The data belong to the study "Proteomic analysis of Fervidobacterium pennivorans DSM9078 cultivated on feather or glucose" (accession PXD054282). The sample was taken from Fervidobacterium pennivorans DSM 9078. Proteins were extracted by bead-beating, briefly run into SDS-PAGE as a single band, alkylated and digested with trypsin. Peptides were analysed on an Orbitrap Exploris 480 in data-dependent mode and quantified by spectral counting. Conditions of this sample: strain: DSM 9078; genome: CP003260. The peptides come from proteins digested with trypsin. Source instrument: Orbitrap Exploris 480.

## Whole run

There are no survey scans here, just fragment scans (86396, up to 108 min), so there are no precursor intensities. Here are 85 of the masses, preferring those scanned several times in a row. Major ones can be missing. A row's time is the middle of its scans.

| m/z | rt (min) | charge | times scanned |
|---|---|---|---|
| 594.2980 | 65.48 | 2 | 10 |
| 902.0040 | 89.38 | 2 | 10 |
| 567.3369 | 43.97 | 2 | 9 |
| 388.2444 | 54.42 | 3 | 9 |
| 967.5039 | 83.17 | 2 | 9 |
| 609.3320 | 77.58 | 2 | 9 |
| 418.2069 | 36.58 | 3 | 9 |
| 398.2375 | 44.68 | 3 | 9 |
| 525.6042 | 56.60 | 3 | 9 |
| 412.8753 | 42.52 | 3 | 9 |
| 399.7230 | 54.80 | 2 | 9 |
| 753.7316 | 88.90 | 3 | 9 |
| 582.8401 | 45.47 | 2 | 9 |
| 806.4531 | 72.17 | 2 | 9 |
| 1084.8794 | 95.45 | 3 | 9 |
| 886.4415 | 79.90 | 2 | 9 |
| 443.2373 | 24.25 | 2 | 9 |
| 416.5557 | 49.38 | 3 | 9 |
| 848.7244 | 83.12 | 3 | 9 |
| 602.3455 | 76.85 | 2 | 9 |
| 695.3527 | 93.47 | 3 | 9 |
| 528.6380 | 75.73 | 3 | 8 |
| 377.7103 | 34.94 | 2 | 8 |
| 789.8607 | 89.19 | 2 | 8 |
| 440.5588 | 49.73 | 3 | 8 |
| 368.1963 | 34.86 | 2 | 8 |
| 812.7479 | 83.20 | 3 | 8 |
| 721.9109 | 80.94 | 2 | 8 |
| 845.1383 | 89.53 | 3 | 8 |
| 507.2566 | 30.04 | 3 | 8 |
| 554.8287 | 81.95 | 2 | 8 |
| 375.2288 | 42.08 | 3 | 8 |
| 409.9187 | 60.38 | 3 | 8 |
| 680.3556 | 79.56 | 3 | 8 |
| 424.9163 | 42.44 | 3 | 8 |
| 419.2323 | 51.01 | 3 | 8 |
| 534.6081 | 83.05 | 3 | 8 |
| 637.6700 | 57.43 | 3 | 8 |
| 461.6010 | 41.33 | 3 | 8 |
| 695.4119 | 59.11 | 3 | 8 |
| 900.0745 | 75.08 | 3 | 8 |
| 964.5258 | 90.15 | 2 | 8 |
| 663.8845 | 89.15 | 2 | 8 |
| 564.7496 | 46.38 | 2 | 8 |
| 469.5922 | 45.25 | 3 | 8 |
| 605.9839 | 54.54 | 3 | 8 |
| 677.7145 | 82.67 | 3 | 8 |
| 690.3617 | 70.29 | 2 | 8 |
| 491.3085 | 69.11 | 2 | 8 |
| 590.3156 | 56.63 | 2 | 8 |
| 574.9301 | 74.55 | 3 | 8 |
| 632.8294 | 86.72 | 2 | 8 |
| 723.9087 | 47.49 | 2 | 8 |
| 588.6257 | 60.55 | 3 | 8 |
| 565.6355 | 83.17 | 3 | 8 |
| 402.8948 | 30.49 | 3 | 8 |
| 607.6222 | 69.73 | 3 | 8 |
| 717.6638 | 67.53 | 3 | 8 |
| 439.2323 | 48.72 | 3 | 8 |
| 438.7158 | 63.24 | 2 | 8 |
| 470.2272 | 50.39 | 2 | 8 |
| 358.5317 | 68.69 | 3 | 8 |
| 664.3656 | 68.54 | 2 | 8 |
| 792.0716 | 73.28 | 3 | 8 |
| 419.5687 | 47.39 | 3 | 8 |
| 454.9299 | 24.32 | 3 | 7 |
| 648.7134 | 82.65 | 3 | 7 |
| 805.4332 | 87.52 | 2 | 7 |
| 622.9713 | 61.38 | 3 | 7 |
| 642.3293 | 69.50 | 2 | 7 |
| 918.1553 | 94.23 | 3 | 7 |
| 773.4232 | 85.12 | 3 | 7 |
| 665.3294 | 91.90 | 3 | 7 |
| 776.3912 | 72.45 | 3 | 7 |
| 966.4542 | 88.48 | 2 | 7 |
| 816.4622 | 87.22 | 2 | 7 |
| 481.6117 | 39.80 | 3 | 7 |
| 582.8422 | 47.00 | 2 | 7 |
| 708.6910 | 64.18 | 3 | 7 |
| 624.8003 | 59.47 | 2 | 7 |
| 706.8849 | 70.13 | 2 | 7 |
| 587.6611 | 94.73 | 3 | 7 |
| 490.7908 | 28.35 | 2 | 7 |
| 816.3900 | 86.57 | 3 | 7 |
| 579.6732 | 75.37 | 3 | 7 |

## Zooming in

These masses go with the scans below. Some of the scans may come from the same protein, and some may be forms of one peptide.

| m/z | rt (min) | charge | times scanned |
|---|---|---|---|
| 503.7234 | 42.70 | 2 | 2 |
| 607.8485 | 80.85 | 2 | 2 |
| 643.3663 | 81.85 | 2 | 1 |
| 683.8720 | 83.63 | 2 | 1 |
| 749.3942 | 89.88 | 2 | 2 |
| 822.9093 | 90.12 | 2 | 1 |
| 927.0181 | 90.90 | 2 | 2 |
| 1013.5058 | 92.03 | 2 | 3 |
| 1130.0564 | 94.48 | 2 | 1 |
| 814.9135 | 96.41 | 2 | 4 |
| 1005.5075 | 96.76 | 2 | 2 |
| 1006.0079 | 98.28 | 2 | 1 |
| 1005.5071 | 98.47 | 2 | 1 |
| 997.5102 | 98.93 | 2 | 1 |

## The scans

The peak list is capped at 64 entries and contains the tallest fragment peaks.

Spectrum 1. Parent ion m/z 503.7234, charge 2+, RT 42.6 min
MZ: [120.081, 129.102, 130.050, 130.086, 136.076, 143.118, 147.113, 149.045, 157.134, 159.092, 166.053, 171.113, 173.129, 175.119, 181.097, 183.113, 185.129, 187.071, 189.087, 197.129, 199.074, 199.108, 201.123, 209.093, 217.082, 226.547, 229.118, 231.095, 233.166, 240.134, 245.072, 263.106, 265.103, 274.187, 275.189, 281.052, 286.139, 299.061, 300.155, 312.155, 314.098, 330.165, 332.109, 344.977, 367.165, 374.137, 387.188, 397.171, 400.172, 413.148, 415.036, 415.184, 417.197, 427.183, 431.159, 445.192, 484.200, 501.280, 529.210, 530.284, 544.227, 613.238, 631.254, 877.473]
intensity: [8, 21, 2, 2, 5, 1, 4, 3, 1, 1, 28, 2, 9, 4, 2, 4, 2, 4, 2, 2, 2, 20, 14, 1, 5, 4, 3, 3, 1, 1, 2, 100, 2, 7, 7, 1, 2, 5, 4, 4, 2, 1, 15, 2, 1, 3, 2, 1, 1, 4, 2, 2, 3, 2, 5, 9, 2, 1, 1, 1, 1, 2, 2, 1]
Peak annotations: y2 263.106; y1 166.053; y2-CH4SO 199.108; int(SED) 332.109; b2 201.123; b4 445.192; a2 173.129; y4-H2O 431.159; int(SE) 217.082; b3-H2O 312.155; int(IGE) 300.155; int(GE) 187.071; b2-H2O 183.113; a4 417.197; y3-H2O 374.137; int(DI) 229.118; b4-H2O 427.183; int(DIG) 286.139; int(EDIG) 415.184; int(SE-CO) 189.087; int(IG) 171.113; int(SED-H2O) 314.098; int(IG-CO) 143.118; b3 330.165
What it could be:
1) ISEDIGEPM[+15.9949] 99%
From: Pyridoxal 5'-phosphate synthase subunit PdxS (pdxS, H9UEX8)

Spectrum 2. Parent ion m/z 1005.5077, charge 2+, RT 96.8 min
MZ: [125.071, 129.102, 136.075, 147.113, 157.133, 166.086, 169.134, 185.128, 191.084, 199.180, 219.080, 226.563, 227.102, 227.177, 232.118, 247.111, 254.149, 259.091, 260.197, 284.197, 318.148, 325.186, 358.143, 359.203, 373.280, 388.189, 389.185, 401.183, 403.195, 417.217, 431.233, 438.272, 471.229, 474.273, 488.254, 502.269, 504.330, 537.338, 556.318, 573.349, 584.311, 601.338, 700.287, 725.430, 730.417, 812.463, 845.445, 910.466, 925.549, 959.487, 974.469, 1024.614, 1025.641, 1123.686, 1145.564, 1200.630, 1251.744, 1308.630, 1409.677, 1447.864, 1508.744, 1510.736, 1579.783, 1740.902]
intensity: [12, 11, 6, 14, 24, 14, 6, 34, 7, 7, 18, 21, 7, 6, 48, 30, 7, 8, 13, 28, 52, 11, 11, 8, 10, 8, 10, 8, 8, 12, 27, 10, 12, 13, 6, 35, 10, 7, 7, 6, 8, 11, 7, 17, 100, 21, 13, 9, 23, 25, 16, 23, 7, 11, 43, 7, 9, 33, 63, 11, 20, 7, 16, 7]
Peak annotations: y6 730.417; y11 1409.677; int(VM[+15.9949]A) 318.148; y9 1145.564; b5 502.269; b2 185.128; y10 1308.630; int(VM[+15.9949]) 247.111; b3 284.197; b4 431.233; y8 959.487; a2 157.133; y12 1508.744; int(M[+15.9949]A) 219.080; y13 1579.783; y1 147.113; a5 474.273; y7 845.445; y2 260.197; int(VM[+15.9949]AV) 417.217; int(PEML) 471.229; y1-H2O 129.102; int(PEM) 358.143; b6 601.338; y3 373.280; b5-CH4SO 438.272; int(PEMLL) 584.311; int(PE) 227.102; b6-CH4SO 537.338; int(LL-CO) 199.180; int(M[+15.9949]A-CO) 191.084; Y immonium 136.075; int(LL) 227.177
What it could be:
1) AIVM[+15.9949]AVTYWNDPEMLLK 99%
From: Pyridoxal 5'-phosphate synthase subunit PdxS (pdxS, H9UEX8)

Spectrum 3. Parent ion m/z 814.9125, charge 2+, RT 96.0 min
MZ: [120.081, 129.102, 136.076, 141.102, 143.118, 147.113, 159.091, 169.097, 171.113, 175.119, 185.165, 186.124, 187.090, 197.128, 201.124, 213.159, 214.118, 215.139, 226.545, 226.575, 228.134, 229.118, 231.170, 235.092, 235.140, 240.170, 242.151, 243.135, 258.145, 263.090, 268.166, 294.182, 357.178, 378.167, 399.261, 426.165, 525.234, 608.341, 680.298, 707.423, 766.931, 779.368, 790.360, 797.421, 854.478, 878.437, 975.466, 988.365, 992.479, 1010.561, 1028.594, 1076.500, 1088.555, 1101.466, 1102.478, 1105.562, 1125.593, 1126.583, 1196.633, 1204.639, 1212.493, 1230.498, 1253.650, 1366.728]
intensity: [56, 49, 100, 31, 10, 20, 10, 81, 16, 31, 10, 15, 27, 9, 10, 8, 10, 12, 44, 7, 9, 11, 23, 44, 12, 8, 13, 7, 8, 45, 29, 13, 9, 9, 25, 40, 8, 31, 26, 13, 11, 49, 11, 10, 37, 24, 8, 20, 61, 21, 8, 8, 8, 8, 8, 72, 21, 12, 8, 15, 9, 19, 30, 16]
Peak annotations: F immonium 120.081; y1-H2O 129.102; b2 263.090; a2 235.092; y8 854.478; y6 608.341; y13 1253.650; y11 1125.593; y10 1010.561; y1 147.113; y14 1366.728; int(LGA) 242.151; y2 294.182; int(LGAD) 357.178; int(SGI) 258.145; y12 1196.633
What it could be:
1) MMLGADGVFVGSGIFK 99%
From: Pyridoxal 5'-phosphate synthase subunit PdxS (pdxS, H9UEX8)

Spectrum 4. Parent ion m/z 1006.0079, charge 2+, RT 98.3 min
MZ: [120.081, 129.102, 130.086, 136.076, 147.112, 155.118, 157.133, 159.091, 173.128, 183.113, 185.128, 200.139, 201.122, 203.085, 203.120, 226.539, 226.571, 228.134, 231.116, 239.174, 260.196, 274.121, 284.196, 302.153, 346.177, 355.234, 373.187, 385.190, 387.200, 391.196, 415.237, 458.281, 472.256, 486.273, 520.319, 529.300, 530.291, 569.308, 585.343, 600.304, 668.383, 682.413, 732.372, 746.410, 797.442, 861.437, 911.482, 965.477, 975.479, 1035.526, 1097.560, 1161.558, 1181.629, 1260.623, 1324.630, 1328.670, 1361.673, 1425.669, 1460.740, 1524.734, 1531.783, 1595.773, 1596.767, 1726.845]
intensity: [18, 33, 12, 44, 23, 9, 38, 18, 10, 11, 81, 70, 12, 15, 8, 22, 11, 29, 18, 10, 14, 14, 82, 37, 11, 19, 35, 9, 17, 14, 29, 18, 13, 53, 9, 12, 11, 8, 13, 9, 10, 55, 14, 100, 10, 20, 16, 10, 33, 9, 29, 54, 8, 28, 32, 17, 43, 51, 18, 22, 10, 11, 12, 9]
Peak annotations: y6 746.410; b3 284.196; b2 185.128; y6-CH4SO 682.413; y9 1161.558; b5 486.273; y11 1425.669; Y immonium 136.076; y11-CH4SO 1361.673; a2 157.133; int(VMA) 302.153; y8 975.479; y1-H2O 129.102; y10 1324.630; b4 415.237; y9-CH4SO 1097.560; y10-CH4SO 1260.623; y1 147.112; y12 1524.734; y7 861.437; y12-CH4SO 1460.740; int(VM) 231.116; a5 458.281; W immonium 159.091; y8-CH4SO 911.482; int(MA) 203.085; y2 260.196; b6 585.343; y13 M+1 1596.767; int(VT) 201.122; y1-NH3 130.086; int(VT-H2O) 183.113; y13 1595.773; y7-CH4SO 797.442; int(VT-CO) 173.128; y13-CH4SO 1531.783; b7-H2O 668.383; y4 520.319; int(PEM[+15.9949]LL) 600.304; b9 1035.526; int(VM-CO) 203.120
What it could be:
1) AIVMAVTYWNDPEM[+15.9949]LLK with an M+1 precursor 99%
From: Pyridoxal 5'-phosphate synthase subunit PdxS (pdxS, H9UEX8)

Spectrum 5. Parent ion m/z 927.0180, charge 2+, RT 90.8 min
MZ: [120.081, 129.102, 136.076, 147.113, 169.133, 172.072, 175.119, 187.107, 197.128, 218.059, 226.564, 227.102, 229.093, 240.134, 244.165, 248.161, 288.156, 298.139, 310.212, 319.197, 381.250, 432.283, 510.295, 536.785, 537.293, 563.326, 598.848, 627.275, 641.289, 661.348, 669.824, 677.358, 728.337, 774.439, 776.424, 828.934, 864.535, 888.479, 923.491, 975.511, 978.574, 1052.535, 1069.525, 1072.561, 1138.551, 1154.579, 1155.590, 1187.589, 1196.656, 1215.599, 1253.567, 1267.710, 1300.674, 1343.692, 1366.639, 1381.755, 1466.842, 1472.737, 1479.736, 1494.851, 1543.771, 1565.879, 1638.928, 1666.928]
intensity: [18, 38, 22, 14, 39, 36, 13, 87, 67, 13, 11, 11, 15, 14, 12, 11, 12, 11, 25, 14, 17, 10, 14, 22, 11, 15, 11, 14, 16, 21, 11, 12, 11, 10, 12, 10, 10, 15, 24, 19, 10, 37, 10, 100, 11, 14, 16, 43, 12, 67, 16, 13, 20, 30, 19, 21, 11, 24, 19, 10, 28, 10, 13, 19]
Peak annotations: y2 187.107; b14 1381.755; b17 1666.928; F immonium 120.081; b10(2+) 563.326; b12 1267.710; a17 1638.928; y3 288.156; a15 1466.842; b11(2+) 598.848; b9 978.574; b8 864.535; b15 1494.851; b16 1565.879; b16-H2O(2+) 774.439
What it could be:
1) ELGRLPVVNFAAGGIATPA 99%
From: Pyridoxal 5'-phosphate synthase subunit PdxS (pdxS, H9UEX8)

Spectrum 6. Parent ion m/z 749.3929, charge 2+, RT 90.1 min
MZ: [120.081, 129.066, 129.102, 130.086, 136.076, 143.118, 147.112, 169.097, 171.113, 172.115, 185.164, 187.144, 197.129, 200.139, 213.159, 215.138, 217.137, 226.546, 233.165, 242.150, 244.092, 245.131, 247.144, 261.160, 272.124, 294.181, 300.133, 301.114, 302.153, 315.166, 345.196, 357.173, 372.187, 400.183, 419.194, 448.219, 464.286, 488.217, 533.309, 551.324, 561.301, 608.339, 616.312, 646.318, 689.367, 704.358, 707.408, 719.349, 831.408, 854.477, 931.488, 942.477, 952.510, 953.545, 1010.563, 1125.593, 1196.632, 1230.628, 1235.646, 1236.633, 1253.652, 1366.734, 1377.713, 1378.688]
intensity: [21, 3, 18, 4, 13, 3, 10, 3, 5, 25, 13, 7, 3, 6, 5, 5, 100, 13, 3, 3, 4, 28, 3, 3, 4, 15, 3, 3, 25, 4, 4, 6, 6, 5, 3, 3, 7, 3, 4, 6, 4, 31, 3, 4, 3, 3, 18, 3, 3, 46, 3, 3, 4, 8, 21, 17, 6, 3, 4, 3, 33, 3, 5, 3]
Against scan 3, this peptide measures about 131.04 Da lighter. The peaks in common include scan 3's y2, y6, y8, y10, y11, y12, y13 and y14.
Peak annotations: a2 217.137; y8 854.477; y13 1253.652; y6 608.339; b2 245.131; b3 302.153; y10 1010.563; F immonium 120.081; y7 707.408; y1-H2O 129.102; y11 1125.593; y2 294.181; y1 147.112; y9 953.545; y4 464.286; int(LGAD) 357.173; y5 551.324; y12 1196.632; int(LG) 171.113; y13-H2O 1235.646; y5-H2O 533.309; y1-NH3 130.086; int(DGV) 272.124; int(GSGI) 315.166; int(GAD) 244.092; int(LGA) 242.150; y14 1366.734; int(GA) 129.066; int(GADG) 301.114; int(IF) 261.160; int(LG-CO) 143.118; int(VF) 247.144; y13-NH3 1236.633; b5 488.217; int(IF-CO) 233.165; int(DGVF) 419.194
What it could be:
1) MLGADGVFVGSGIFK 99%
From: Pyridoxal 5'-phosphate synthase subunit PdxS (pdxS, H9UEX8)

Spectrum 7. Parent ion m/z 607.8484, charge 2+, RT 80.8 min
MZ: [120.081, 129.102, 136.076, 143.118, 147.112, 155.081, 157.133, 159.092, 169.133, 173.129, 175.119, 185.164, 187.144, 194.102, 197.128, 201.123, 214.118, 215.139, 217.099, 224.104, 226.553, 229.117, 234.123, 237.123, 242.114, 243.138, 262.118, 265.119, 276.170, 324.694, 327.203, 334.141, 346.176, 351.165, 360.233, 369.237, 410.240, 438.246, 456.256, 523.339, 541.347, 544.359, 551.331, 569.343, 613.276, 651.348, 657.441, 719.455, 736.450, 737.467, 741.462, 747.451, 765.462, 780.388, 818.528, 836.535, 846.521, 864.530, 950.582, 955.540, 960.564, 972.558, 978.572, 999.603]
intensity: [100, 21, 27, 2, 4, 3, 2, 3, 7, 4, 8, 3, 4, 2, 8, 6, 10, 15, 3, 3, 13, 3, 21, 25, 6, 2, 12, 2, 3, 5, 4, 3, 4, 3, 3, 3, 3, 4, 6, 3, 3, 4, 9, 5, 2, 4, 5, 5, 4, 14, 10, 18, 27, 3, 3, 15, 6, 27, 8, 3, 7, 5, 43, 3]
Peak annotations: F immonium 120.081; b9 978.572; b8 864.530; b7 765.462; y2 237.123; int(NF-CO) 234.123; b7-H2O 747.451; a8 836.535; a2 215.139; a7 737.467; int(NF) 262.118; int(VN) 214.118; b5-H2O 551.331; int(PV) 197.128; a9 950.582; b9-H2O 960.564; int(PV-CO) 169.133; b4 456.256; b8-H2O 846.521; y9 972.558; b5 569.343; b6-H2O(2+) 324.694; b4-H2O 438.246; y9-NH3 955.540; y3-NH3 334.141; a5 541.347; int(PVVN) 410.240; y3 351.165; b5-H2O(2+) 276.170
What it could be:
1) ELGRLPVVNFA 99%
From: Pyridoxal 5'-phosphate synthase subunit PdxS (pdxS, H9UEX8)

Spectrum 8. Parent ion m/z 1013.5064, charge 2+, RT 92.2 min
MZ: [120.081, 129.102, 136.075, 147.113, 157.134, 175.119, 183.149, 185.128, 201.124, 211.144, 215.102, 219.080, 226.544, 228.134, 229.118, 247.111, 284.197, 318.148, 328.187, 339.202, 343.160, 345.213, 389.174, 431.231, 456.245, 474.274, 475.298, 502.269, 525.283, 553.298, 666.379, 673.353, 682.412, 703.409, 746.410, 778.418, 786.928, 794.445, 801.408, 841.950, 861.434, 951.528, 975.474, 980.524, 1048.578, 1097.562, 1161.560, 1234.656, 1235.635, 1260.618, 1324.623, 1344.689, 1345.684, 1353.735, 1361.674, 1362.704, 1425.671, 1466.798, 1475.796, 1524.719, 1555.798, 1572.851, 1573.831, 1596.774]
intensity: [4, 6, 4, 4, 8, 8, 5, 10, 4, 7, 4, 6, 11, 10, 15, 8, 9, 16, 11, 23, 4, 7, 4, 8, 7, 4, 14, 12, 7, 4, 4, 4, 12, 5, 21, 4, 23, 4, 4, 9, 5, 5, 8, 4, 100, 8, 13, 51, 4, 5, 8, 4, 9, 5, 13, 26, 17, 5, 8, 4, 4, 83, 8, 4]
Against scan 2, this peptide measures about 16.00 Da heavier. The peaks in common include that scan's b2, b3, b4, b5 and y1. Shifted by that mass: that scan's y6 to 746.410, y7 to 861.434, y8 to 975.474, y9 to 1161.560, y10 to 1324.623.
Peak annotations: y6 746.410; y11 1425.671; y9 1161.560; y11-CH4SO 1361.674; b5 502.269; y6-CH4SO 682.412; b2 185.128; b3 284.197; y10 1324.623; b4 431.231; y8 975.474; a2 157.134; y9-CH4SO 1097.562; y1-H2O 129.102; y7 861.434; y10-CH4SO 1260.618; Y immonium 136.075; y1 147.113; a5 474.274
What it could be:
1) AIVM[+15.9949]AVTYWNDPEM[+15.9949]LLK 99%
From: Pyridoxal 5'-phosphate synthase subunit PdxS (pdxS, H9UEX8)

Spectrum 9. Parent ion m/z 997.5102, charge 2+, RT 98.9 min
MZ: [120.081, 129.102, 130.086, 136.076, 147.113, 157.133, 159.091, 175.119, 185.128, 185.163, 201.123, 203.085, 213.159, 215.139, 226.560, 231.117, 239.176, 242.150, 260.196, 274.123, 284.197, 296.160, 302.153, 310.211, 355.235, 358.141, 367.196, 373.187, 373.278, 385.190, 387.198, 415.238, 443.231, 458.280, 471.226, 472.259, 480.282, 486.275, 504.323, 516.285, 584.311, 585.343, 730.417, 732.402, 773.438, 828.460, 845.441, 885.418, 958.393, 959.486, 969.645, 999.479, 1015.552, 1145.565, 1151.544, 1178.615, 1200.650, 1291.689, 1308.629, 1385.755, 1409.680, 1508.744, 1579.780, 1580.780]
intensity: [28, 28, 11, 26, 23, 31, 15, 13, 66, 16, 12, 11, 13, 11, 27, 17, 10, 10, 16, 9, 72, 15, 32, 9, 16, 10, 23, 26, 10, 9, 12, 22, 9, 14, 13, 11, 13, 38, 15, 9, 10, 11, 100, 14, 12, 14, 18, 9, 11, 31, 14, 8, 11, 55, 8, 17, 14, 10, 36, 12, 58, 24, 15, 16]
Against scan 2, this peptide measures about 15.99 Da lighter. Shared peaks include that scan's y6, y7, y8, y9, y10, y11, y12 and y13. Shifted by that mass: that scan's b4 to 415.238, b5 to 486.275, b6 to 585.343.
Peak annotations: y6 730.417; b3 284.197; b2 185.128; y11 1409.680; y9 1145.565; b5 486.275; y10 1308.629; int(VMA) 302.153; y8 959.486; a2 157.133; y1-H2O 129.102; Y immonium 136.076; y12 1508.744; y1 147.113; b4 415.238; y7 845.441; int(VM) 231.117; int(IV-CO) 185.163; y13 M+1 1580.780; y2 260.196; W immonium 159.091; y13 1579.780; y4 504.323; a5 458.280; int(IV) 213.159; int(PEML) 471.226; int(VT) 201.123; int(MA) 203.085; b6 585.343; y1-NH3 130.086; y3 373.278; int(PEM) 358.141; int(PEMLL) 584.311
What it could be:
1) AIVMAVTYWNDPEMLLK 99%
From: Pyridoxal 5'-phosphate synthase subunit PdxS (pdxS, H9UEX8)

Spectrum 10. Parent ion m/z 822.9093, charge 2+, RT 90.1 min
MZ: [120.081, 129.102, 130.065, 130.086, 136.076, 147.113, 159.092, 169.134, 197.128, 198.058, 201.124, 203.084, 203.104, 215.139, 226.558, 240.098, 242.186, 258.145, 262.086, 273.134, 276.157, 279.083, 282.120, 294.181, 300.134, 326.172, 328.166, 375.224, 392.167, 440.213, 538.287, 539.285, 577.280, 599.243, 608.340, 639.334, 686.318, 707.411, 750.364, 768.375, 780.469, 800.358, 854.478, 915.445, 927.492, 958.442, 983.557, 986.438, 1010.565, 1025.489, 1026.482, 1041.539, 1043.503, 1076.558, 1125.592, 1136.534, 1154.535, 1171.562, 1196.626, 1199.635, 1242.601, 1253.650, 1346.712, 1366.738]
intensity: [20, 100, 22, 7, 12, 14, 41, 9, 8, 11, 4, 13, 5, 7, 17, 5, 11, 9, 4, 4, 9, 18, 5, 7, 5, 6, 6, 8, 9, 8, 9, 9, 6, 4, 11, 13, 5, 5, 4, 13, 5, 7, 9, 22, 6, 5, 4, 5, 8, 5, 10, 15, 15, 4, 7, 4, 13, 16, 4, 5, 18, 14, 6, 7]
Compared with scan 3, this peptide measures about 15.99 Da heavier. Shared peaks include scan 3's y2, y6, y8, y10, y11, y12, y13 and y14. Moved by the same mass: that scan's b2 to 279.083.
Peak annotations: y1-H2O 129.102; F immonium 120.081; b2 279.083; y1 147.113; y13 1253.650; y6 608.340; y8 854.478; b3 392.167; y10 1010.565; y14 1366.738; y1-NH3 130.086; y11 1125.592; y2 294.181; b3-CH4SO 328.166; y7 707.411; y12 1196.626
What it could be:
1) MM[+15.9949]LGADGVFVGSGIFK 65%
2) M[+15.9949]MLGADGVFVGSGIFK 35%
Localization is not certain.
From: Pyridoxal 5'-phosphate synthase subunit PdxS (pdxS, H9UEX8)

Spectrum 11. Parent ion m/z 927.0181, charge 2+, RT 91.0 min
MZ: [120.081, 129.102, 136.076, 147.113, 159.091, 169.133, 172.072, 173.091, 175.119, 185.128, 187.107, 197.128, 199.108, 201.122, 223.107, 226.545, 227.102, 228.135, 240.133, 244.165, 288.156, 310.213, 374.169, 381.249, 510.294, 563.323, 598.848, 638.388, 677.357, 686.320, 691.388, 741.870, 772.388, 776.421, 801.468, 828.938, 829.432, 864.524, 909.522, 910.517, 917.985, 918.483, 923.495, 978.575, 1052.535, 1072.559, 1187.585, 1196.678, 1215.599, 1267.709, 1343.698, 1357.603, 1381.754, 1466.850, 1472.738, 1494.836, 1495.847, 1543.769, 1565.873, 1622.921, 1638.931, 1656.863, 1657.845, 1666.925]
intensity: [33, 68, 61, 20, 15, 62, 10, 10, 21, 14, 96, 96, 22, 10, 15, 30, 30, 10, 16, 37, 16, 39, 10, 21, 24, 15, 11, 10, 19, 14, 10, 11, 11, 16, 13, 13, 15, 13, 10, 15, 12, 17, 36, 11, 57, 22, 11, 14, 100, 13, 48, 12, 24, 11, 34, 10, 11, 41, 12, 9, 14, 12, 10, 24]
Same precursor as scan 5 and at about the same time. Recurring here: that scan's b11(2+), b12, b14, b15, b16, b17, y2 and y3.
Peak annotations: y2 187.107; F immonium 120.081; b17 1666.925; b14 1381.754; y3 288.156; b10(2+) 563.323; a17 1638.931; b11 1196.678; b12 1267.709; b8 864.524; b16 1565.873; a15 1466.850; b11(2+) 598.848; b9 978.575; b15 M+1 1495.847; b15 1494.836; b14(2+) 691.388
What it could be:
1) ELGRLPVVNFAAGGIATPA 99%
From: Pyridoxal 5'-phosphate synthase subunit PdxS (pdxS, H9UEX8)

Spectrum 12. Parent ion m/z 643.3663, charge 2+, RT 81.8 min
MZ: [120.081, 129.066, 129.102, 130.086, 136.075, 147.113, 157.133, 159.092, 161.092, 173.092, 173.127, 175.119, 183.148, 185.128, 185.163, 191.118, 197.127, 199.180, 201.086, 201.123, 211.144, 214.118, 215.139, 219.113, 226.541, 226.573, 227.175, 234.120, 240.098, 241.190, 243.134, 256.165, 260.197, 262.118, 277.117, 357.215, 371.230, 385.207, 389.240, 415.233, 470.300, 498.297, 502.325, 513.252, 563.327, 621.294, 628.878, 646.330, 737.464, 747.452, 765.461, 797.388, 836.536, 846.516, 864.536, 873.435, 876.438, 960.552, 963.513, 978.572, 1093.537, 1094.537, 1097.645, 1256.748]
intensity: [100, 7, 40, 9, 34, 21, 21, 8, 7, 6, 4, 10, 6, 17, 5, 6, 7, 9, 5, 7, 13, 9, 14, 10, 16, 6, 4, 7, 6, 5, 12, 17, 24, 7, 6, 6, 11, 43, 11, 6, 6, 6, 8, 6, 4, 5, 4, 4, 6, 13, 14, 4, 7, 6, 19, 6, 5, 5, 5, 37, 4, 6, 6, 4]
Relative to scan 7, the neutral mass is about 71.04 Da heavier. Recurring here: that scan's b7, b8 and b9.
Peak annotations: F immonium 120.081; b9 978.572; b8 864.536; a2 215.139; b7 765.461; b7-H2O 747.452; b2 243.134; y2 161.092; a8 836.536; a7 737.464; b8-H2O 846.516; b10(2+) 563.327
What it could be:
1) ELGRLPVVNFAA 80%
2) something unlisted 20%
From: Pyridoxal 5'-phosphate synthase subunit PdxS (pdxS, H9UEX8), if the peptide is right

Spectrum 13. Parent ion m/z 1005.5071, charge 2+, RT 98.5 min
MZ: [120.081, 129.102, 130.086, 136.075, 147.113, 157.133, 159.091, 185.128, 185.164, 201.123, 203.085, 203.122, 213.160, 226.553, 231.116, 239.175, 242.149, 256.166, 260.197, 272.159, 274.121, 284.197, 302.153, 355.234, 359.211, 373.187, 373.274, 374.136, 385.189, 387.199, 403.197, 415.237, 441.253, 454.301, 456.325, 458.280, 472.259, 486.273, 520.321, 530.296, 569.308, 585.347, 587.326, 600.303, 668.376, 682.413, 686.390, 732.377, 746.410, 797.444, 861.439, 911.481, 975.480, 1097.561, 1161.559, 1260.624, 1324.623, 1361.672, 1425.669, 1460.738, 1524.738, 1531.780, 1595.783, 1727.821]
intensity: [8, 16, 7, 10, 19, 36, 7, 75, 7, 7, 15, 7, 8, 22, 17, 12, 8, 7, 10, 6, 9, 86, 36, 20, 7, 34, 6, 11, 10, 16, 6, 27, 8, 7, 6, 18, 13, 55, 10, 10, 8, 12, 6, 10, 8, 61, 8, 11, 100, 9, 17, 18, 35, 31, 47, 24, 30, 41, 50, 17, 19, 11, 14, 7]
The same precursor as scan 2, but 2 min later. A modification may sit on another residue here, which would move the fragments between the two sites. Shared peaks include that scan's b2, b3, y1 and y2.
Peak annotations: y6 746.410; b3 284.197; b2 185.128; y6-CH4SO 682.413; b5 486.273; y11 1425.669; y9 1161.559; y11-CH4SO 1361.672; int(VMA) 302.153; a2 157.133; y8 975.480; y9-CH4SO 1097.561; y10 1324.623; b4 415.237; y10-CH4SO 1260.624; y12 1524.738; y1 147.113; y8-CH4SO 911.481; a5 458.280; y7 861.439; y12-CH4SO 1460.738; int(VM) 231.116; y1-H2O 129.102; int(MA) 203.085; y13 1595.783; b6 585.347; int(PEM[+15.9949]) 374.136; y13-CH4SO 1531.780; Y immonium 136.075; y2 260.197; int(PEM[+15.9949]LL) 600.303; y4 520.321; y7-CH4SO 797.444; b7-H2O 668.376; int(IV) 213.160; b7 686.390; int(VM-CO) 203.122; y1-NH3 130.086; W immonium 159.091; int(VT) 201.123; int(IV-CO) 185.164; int(AVT) 272.159
What it could be:
1) AIVMAVTYWNDPEM[+15.9949]LLK 99%
From: Pyridoxal 5'-phosphate synthase subunit PdxS (pdxS, H9UEX8)

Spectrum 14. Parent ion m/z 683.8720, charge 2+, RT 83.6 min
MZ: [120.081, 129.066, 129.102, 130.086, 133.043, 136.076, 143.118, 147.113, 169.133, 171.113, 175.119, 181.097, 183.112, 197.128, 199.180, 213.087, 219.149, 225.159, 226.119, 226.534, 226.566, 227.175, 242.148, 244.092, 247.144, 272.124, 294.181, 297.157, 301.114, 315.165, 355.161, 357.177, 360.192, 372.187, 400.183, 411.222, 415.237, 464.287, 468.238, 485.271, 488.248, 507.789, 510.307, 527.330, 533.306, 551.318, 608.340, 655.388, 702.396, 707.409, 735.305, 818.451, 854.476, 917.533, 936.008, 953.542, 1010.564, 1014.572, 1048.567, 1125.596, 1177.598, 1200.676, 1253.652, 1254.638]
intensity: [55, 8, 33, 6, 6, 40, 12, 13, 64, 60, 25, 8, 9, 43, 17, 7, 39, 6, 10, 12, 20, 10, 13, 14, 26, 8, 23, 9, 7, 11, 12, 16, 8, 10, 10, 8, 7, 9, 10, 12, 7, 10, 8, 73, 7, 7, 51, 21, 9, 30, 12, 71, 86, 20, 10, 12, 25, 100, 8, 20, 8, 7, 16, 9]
Against scan 6, the neutral mass is about 131.04 Da lighter. The peaks in common include scan 6's y5, y6, y7, y8, y9, y10, y11 and y13. Shifted by that mass: that scan's b3 to 171.113 (b2 here), b5 to 357.177 (b4 here).
Peak annotations: y8 854.476; b2 171.113; F immonium 120.081; y6 608.340; y1-H2O 129.102; y7 707.409; y10 1010.564; y2 294.181; y11 1125.596; b4 357.177; y13 1253.652; int(GAD) 244.092; y1 147.113; b3 242.148; a2 143.118; y9 953.542; int(GSGI) 315.165; y4 464.287; int(DGV) 272.124; y5 551.318; y5-H2O 533.306; int(GADG) 301.114; y1-NH3 130.086
What it could be:
1) LGADGVFVGSGIFK 99%
From: Pyridoxal 5'-phosphate synthase subunit PdxS (pdxS, H9UEX8)

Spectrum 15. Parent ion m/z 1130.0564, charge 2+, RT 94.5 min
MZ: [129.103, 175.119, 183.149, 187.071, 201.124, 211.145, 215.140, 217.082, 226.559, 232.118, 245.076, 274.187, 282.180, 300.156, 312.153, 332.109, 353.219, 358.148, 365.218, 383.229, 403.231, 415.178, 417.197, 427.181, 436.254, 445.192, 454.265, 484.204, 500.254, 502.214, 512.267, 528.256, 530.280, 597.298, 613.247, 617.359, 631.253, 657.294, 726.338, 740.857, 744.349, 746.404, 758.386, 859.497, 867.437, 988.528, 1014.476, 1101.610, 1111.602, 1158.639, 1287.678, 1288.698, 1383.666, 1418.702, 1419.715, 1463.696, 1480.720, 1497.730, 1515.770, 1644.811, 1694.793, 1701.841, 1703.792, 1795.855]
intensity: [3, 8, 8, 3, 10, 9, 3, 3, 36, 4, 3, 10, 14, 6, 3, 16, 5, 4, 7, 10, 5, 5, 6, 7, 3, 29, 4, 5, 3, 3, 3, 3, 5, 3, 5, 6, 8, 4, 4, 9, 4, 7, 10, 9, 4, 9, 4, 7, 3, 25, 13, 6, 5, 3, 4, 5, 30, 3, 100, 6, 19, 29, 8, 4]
Against scan 1, the neutral mass is about 1252.67 Da heavier. Recurring here: scan 1's b2 and b4. Shifted by that mass: scan 1's y1 to 1418.702 (y12 here), y2 to 1515.770 (y13 here).
Peak annotations: y13 1515.770; b4 445.192; y15 1701.841; y10 1158.639; int(SED) 332.109; y11 1287.678; y2 274.187; b2 201.124; y13(2+) 758.386; y7 859.497; y8 988.528; y1 175.119; y6 746.404; b4-H2O 427.181; y9 1101.610; int(IGE) 300.156; a4 417.197; y5 617.359; y14 1644.811; y3 403.231; y12 M+1 1419.715; b7 744.349; int(PMEGLE) 657.294; b7-H2O 726.338; int(GE) 187.071; b3-H2O 312.153; y12 1418.702; int(SE) 217.082; int(ED) 245.076; int(TL) 215.140; b6-H2O 597.298
What it could be:
1) ISEDIGEPMEGLEIETLEVR 99%
From: Pyridoxal 5'-phosphate synthase subunit PdxS (pdxS, H9UEX8)

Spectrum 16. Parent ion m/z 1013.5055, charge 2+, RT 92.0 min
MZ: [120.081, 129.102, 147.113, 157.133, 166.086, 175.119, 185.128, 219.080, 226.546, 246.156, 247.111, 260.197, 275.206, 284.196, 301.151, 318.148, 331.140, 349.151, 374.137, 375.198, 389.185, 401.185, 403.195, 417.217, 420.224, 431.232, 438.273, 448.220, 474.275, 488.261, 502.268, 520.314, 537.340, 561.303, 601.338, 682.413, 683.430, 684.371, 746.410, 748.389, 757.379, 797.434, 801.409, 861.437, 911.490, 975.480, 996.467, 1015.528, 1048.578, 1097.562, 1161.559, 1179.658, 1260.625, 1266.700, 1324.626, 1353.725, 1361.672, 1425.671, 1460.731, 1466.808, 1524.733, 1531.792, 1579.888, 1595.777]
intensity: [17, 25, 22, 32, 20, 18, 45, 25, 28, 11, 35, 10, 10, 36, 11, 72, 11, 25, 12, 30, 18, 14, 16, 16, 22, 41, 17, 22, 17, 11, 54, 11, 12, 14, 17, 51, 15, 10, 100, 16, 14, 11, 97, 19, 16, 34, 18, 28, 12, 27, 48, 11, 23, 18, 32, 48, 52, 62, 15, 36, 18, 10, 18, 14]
Same precursor as scan 8 and at about the same time. The peaks in common include scan 8's b5, y1, y6, y7, y8, y9, y10 and y11.
Peak annotations: y6 746.410; int(VM[+15.9949]A) 318.148; y11 1425.671; b5 502.268; y11-CH4SO 1361.672; y6-CH4SO 682.413; y9 1161.559; b2 185.128; b4 431.232; b3 284.196; y8 975.480; a2 157.133; y10 1324.626; y9-CH4SO 1097.562; y1-H2O 129.102; y10-CH4SO 1260.625; y1 147.113; y7 861.437; y12 1524.733; b6 601.338; b5-CH4SO 438.273; a5 474.275; int(VM[+15.9949]AV) 417.217; y12-CH4SO 1460.731; y13 1595.777; b6-CH4SO 537.340; int(PEM[+15.9949]) 374.137; y4 520.314; y7-CH4SO 797.434; y2 260.197; b7-H2O 684.371
What it could be:
1) AIVM[+15.9949]AVTYWNDPEM[+15.9949]LLK 99%
From: Pyridoxal 5'-phosphate synthase subunit PdxS (pdxS, H9UEX8)

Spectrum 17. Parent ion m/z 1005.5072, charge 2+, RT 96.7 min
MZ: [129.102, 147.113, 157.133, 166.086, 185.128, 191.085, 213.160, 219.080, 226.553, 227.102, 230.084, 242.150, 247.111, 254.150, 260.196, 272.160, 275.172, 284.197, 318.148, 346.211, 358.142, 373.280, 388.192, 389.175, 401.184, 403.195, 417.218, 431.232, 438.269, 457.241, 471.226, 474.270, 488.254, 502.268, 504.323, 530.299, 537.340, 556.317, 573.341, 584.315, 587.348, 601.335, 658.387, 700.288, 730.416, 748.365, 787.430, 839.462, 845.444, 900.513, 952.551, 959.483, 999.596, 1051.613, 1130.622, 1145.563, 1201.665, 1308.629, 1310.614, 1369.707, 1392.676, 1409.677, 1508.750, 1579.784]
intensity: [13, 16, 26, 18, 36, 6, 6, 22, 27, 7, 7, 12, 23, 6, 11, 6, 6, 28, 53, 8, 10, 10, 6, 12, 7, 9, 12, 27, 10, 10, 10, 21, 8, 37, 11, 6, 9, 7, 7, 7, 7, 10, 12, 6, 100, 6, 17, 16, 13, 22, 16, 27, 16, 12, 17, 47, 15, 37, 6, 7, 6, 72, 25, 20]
The same precursor as scan 13, but 2 min earlier. A modification may sit on another residue here, which would move the fragments between the two sites. The peaks in common include scan 13's b2, b3, y1 and y2.
Peak annotations: y6 730.416; y11 1409.677; int(VM[+15.9949]A) 318.148; y9 1145.563; b5 502.268; y10 1308.629; b2 185.128; b3 284.197; y8 959.483; b4 431.232; a2 157.133; y12 1508.750; int(VM[+15.9949]) 247.111; int(M[+15.9949]A) 219.080; y13 1579.784; y1 147.113; y1-H2O 129.102; y7 845.444; int(VM[+15.9949]AV) 417.218; y4 504.323; y2 260.196; b6 601.335; y3 373.280; int(PEML) 471.226; int(PEM) 358.142; b5-CH4SO 438.269; b6-CH4SO 537.340; int(PE) 227.102; a6 573.341; int(PEMLL) 584.315; int(AVT) 272.160; int(M[+15.9949]A-CO) 191.085; int(IV) 213.160; int(AVT-H2O) 254.150
What it could be:
1) AIVM[+15.9949]AVTYWNDPEMLLK 99%
From: Pyridoxal 5'-phosphate synthase subunit PdxS (pdxS, H9UEX8)

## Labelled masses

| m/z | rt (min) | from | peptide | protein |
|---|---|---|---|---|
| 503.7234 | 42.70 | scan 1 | ISEDIGEPM[+15.9949] | pdxS |
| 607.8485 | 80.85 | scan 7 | ELGRLPVVNFA | pdxS |
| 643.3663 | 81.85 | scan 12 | ELGRLPVVNFAA (uncertain) | pdxS, if the peptide is right |
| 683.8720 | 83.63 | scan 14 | LGADGVFVGSGIFK | pdxS |
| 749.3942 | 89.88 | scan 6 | MLGADGVFVGSGIFK | pdxS |
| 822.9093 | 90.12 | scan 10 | MM[+15.9949]LGADGVFVGSGIFK (site uncertain) | pdxS |
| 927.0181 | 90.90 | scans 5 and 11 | ELGRLPVVNFAAGGIATPA | pdxS |
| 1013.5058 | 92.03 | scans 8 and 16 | AIVM[+15.9949]AVTYWNDPEM[+15.9949]LLK | pdxS |
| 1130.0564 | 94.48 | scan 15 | ISEDIGEPMEGLEIETLEVR | pdxS |
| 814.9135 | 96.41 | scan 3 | MMLGADGVFVGSGIFK | pdxS |
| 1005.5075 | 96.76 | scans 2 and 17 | AIVM[+15.9949]AVTYWNDPEMLLK | pdxS |
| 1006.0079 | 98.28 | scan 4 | AIVMAVTYWNDPEM[+15.9949]LLK with an M+1 precursor | pdxS |
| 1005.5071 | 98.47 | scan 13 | AIVMAVTYWNDPEM[+15.9949]LLK | pdxS |
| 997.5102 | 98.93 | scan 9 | AIVMAVTYWNDPEMLLK | pdxS |

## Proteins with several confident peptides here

- Scans 1, 2, 3, 4, 5, 6, 7, 8, 9, 10, 11, 13, 14, 15, 16 and 17: 8 peptides of Pyridoxal 5'-phosphate synthase subunit PdxS (pdxS, H9UEX8). These scans cover residues 200-218, 224-239 and 249-285 of its 291 residues. Scan 12 may belong here too.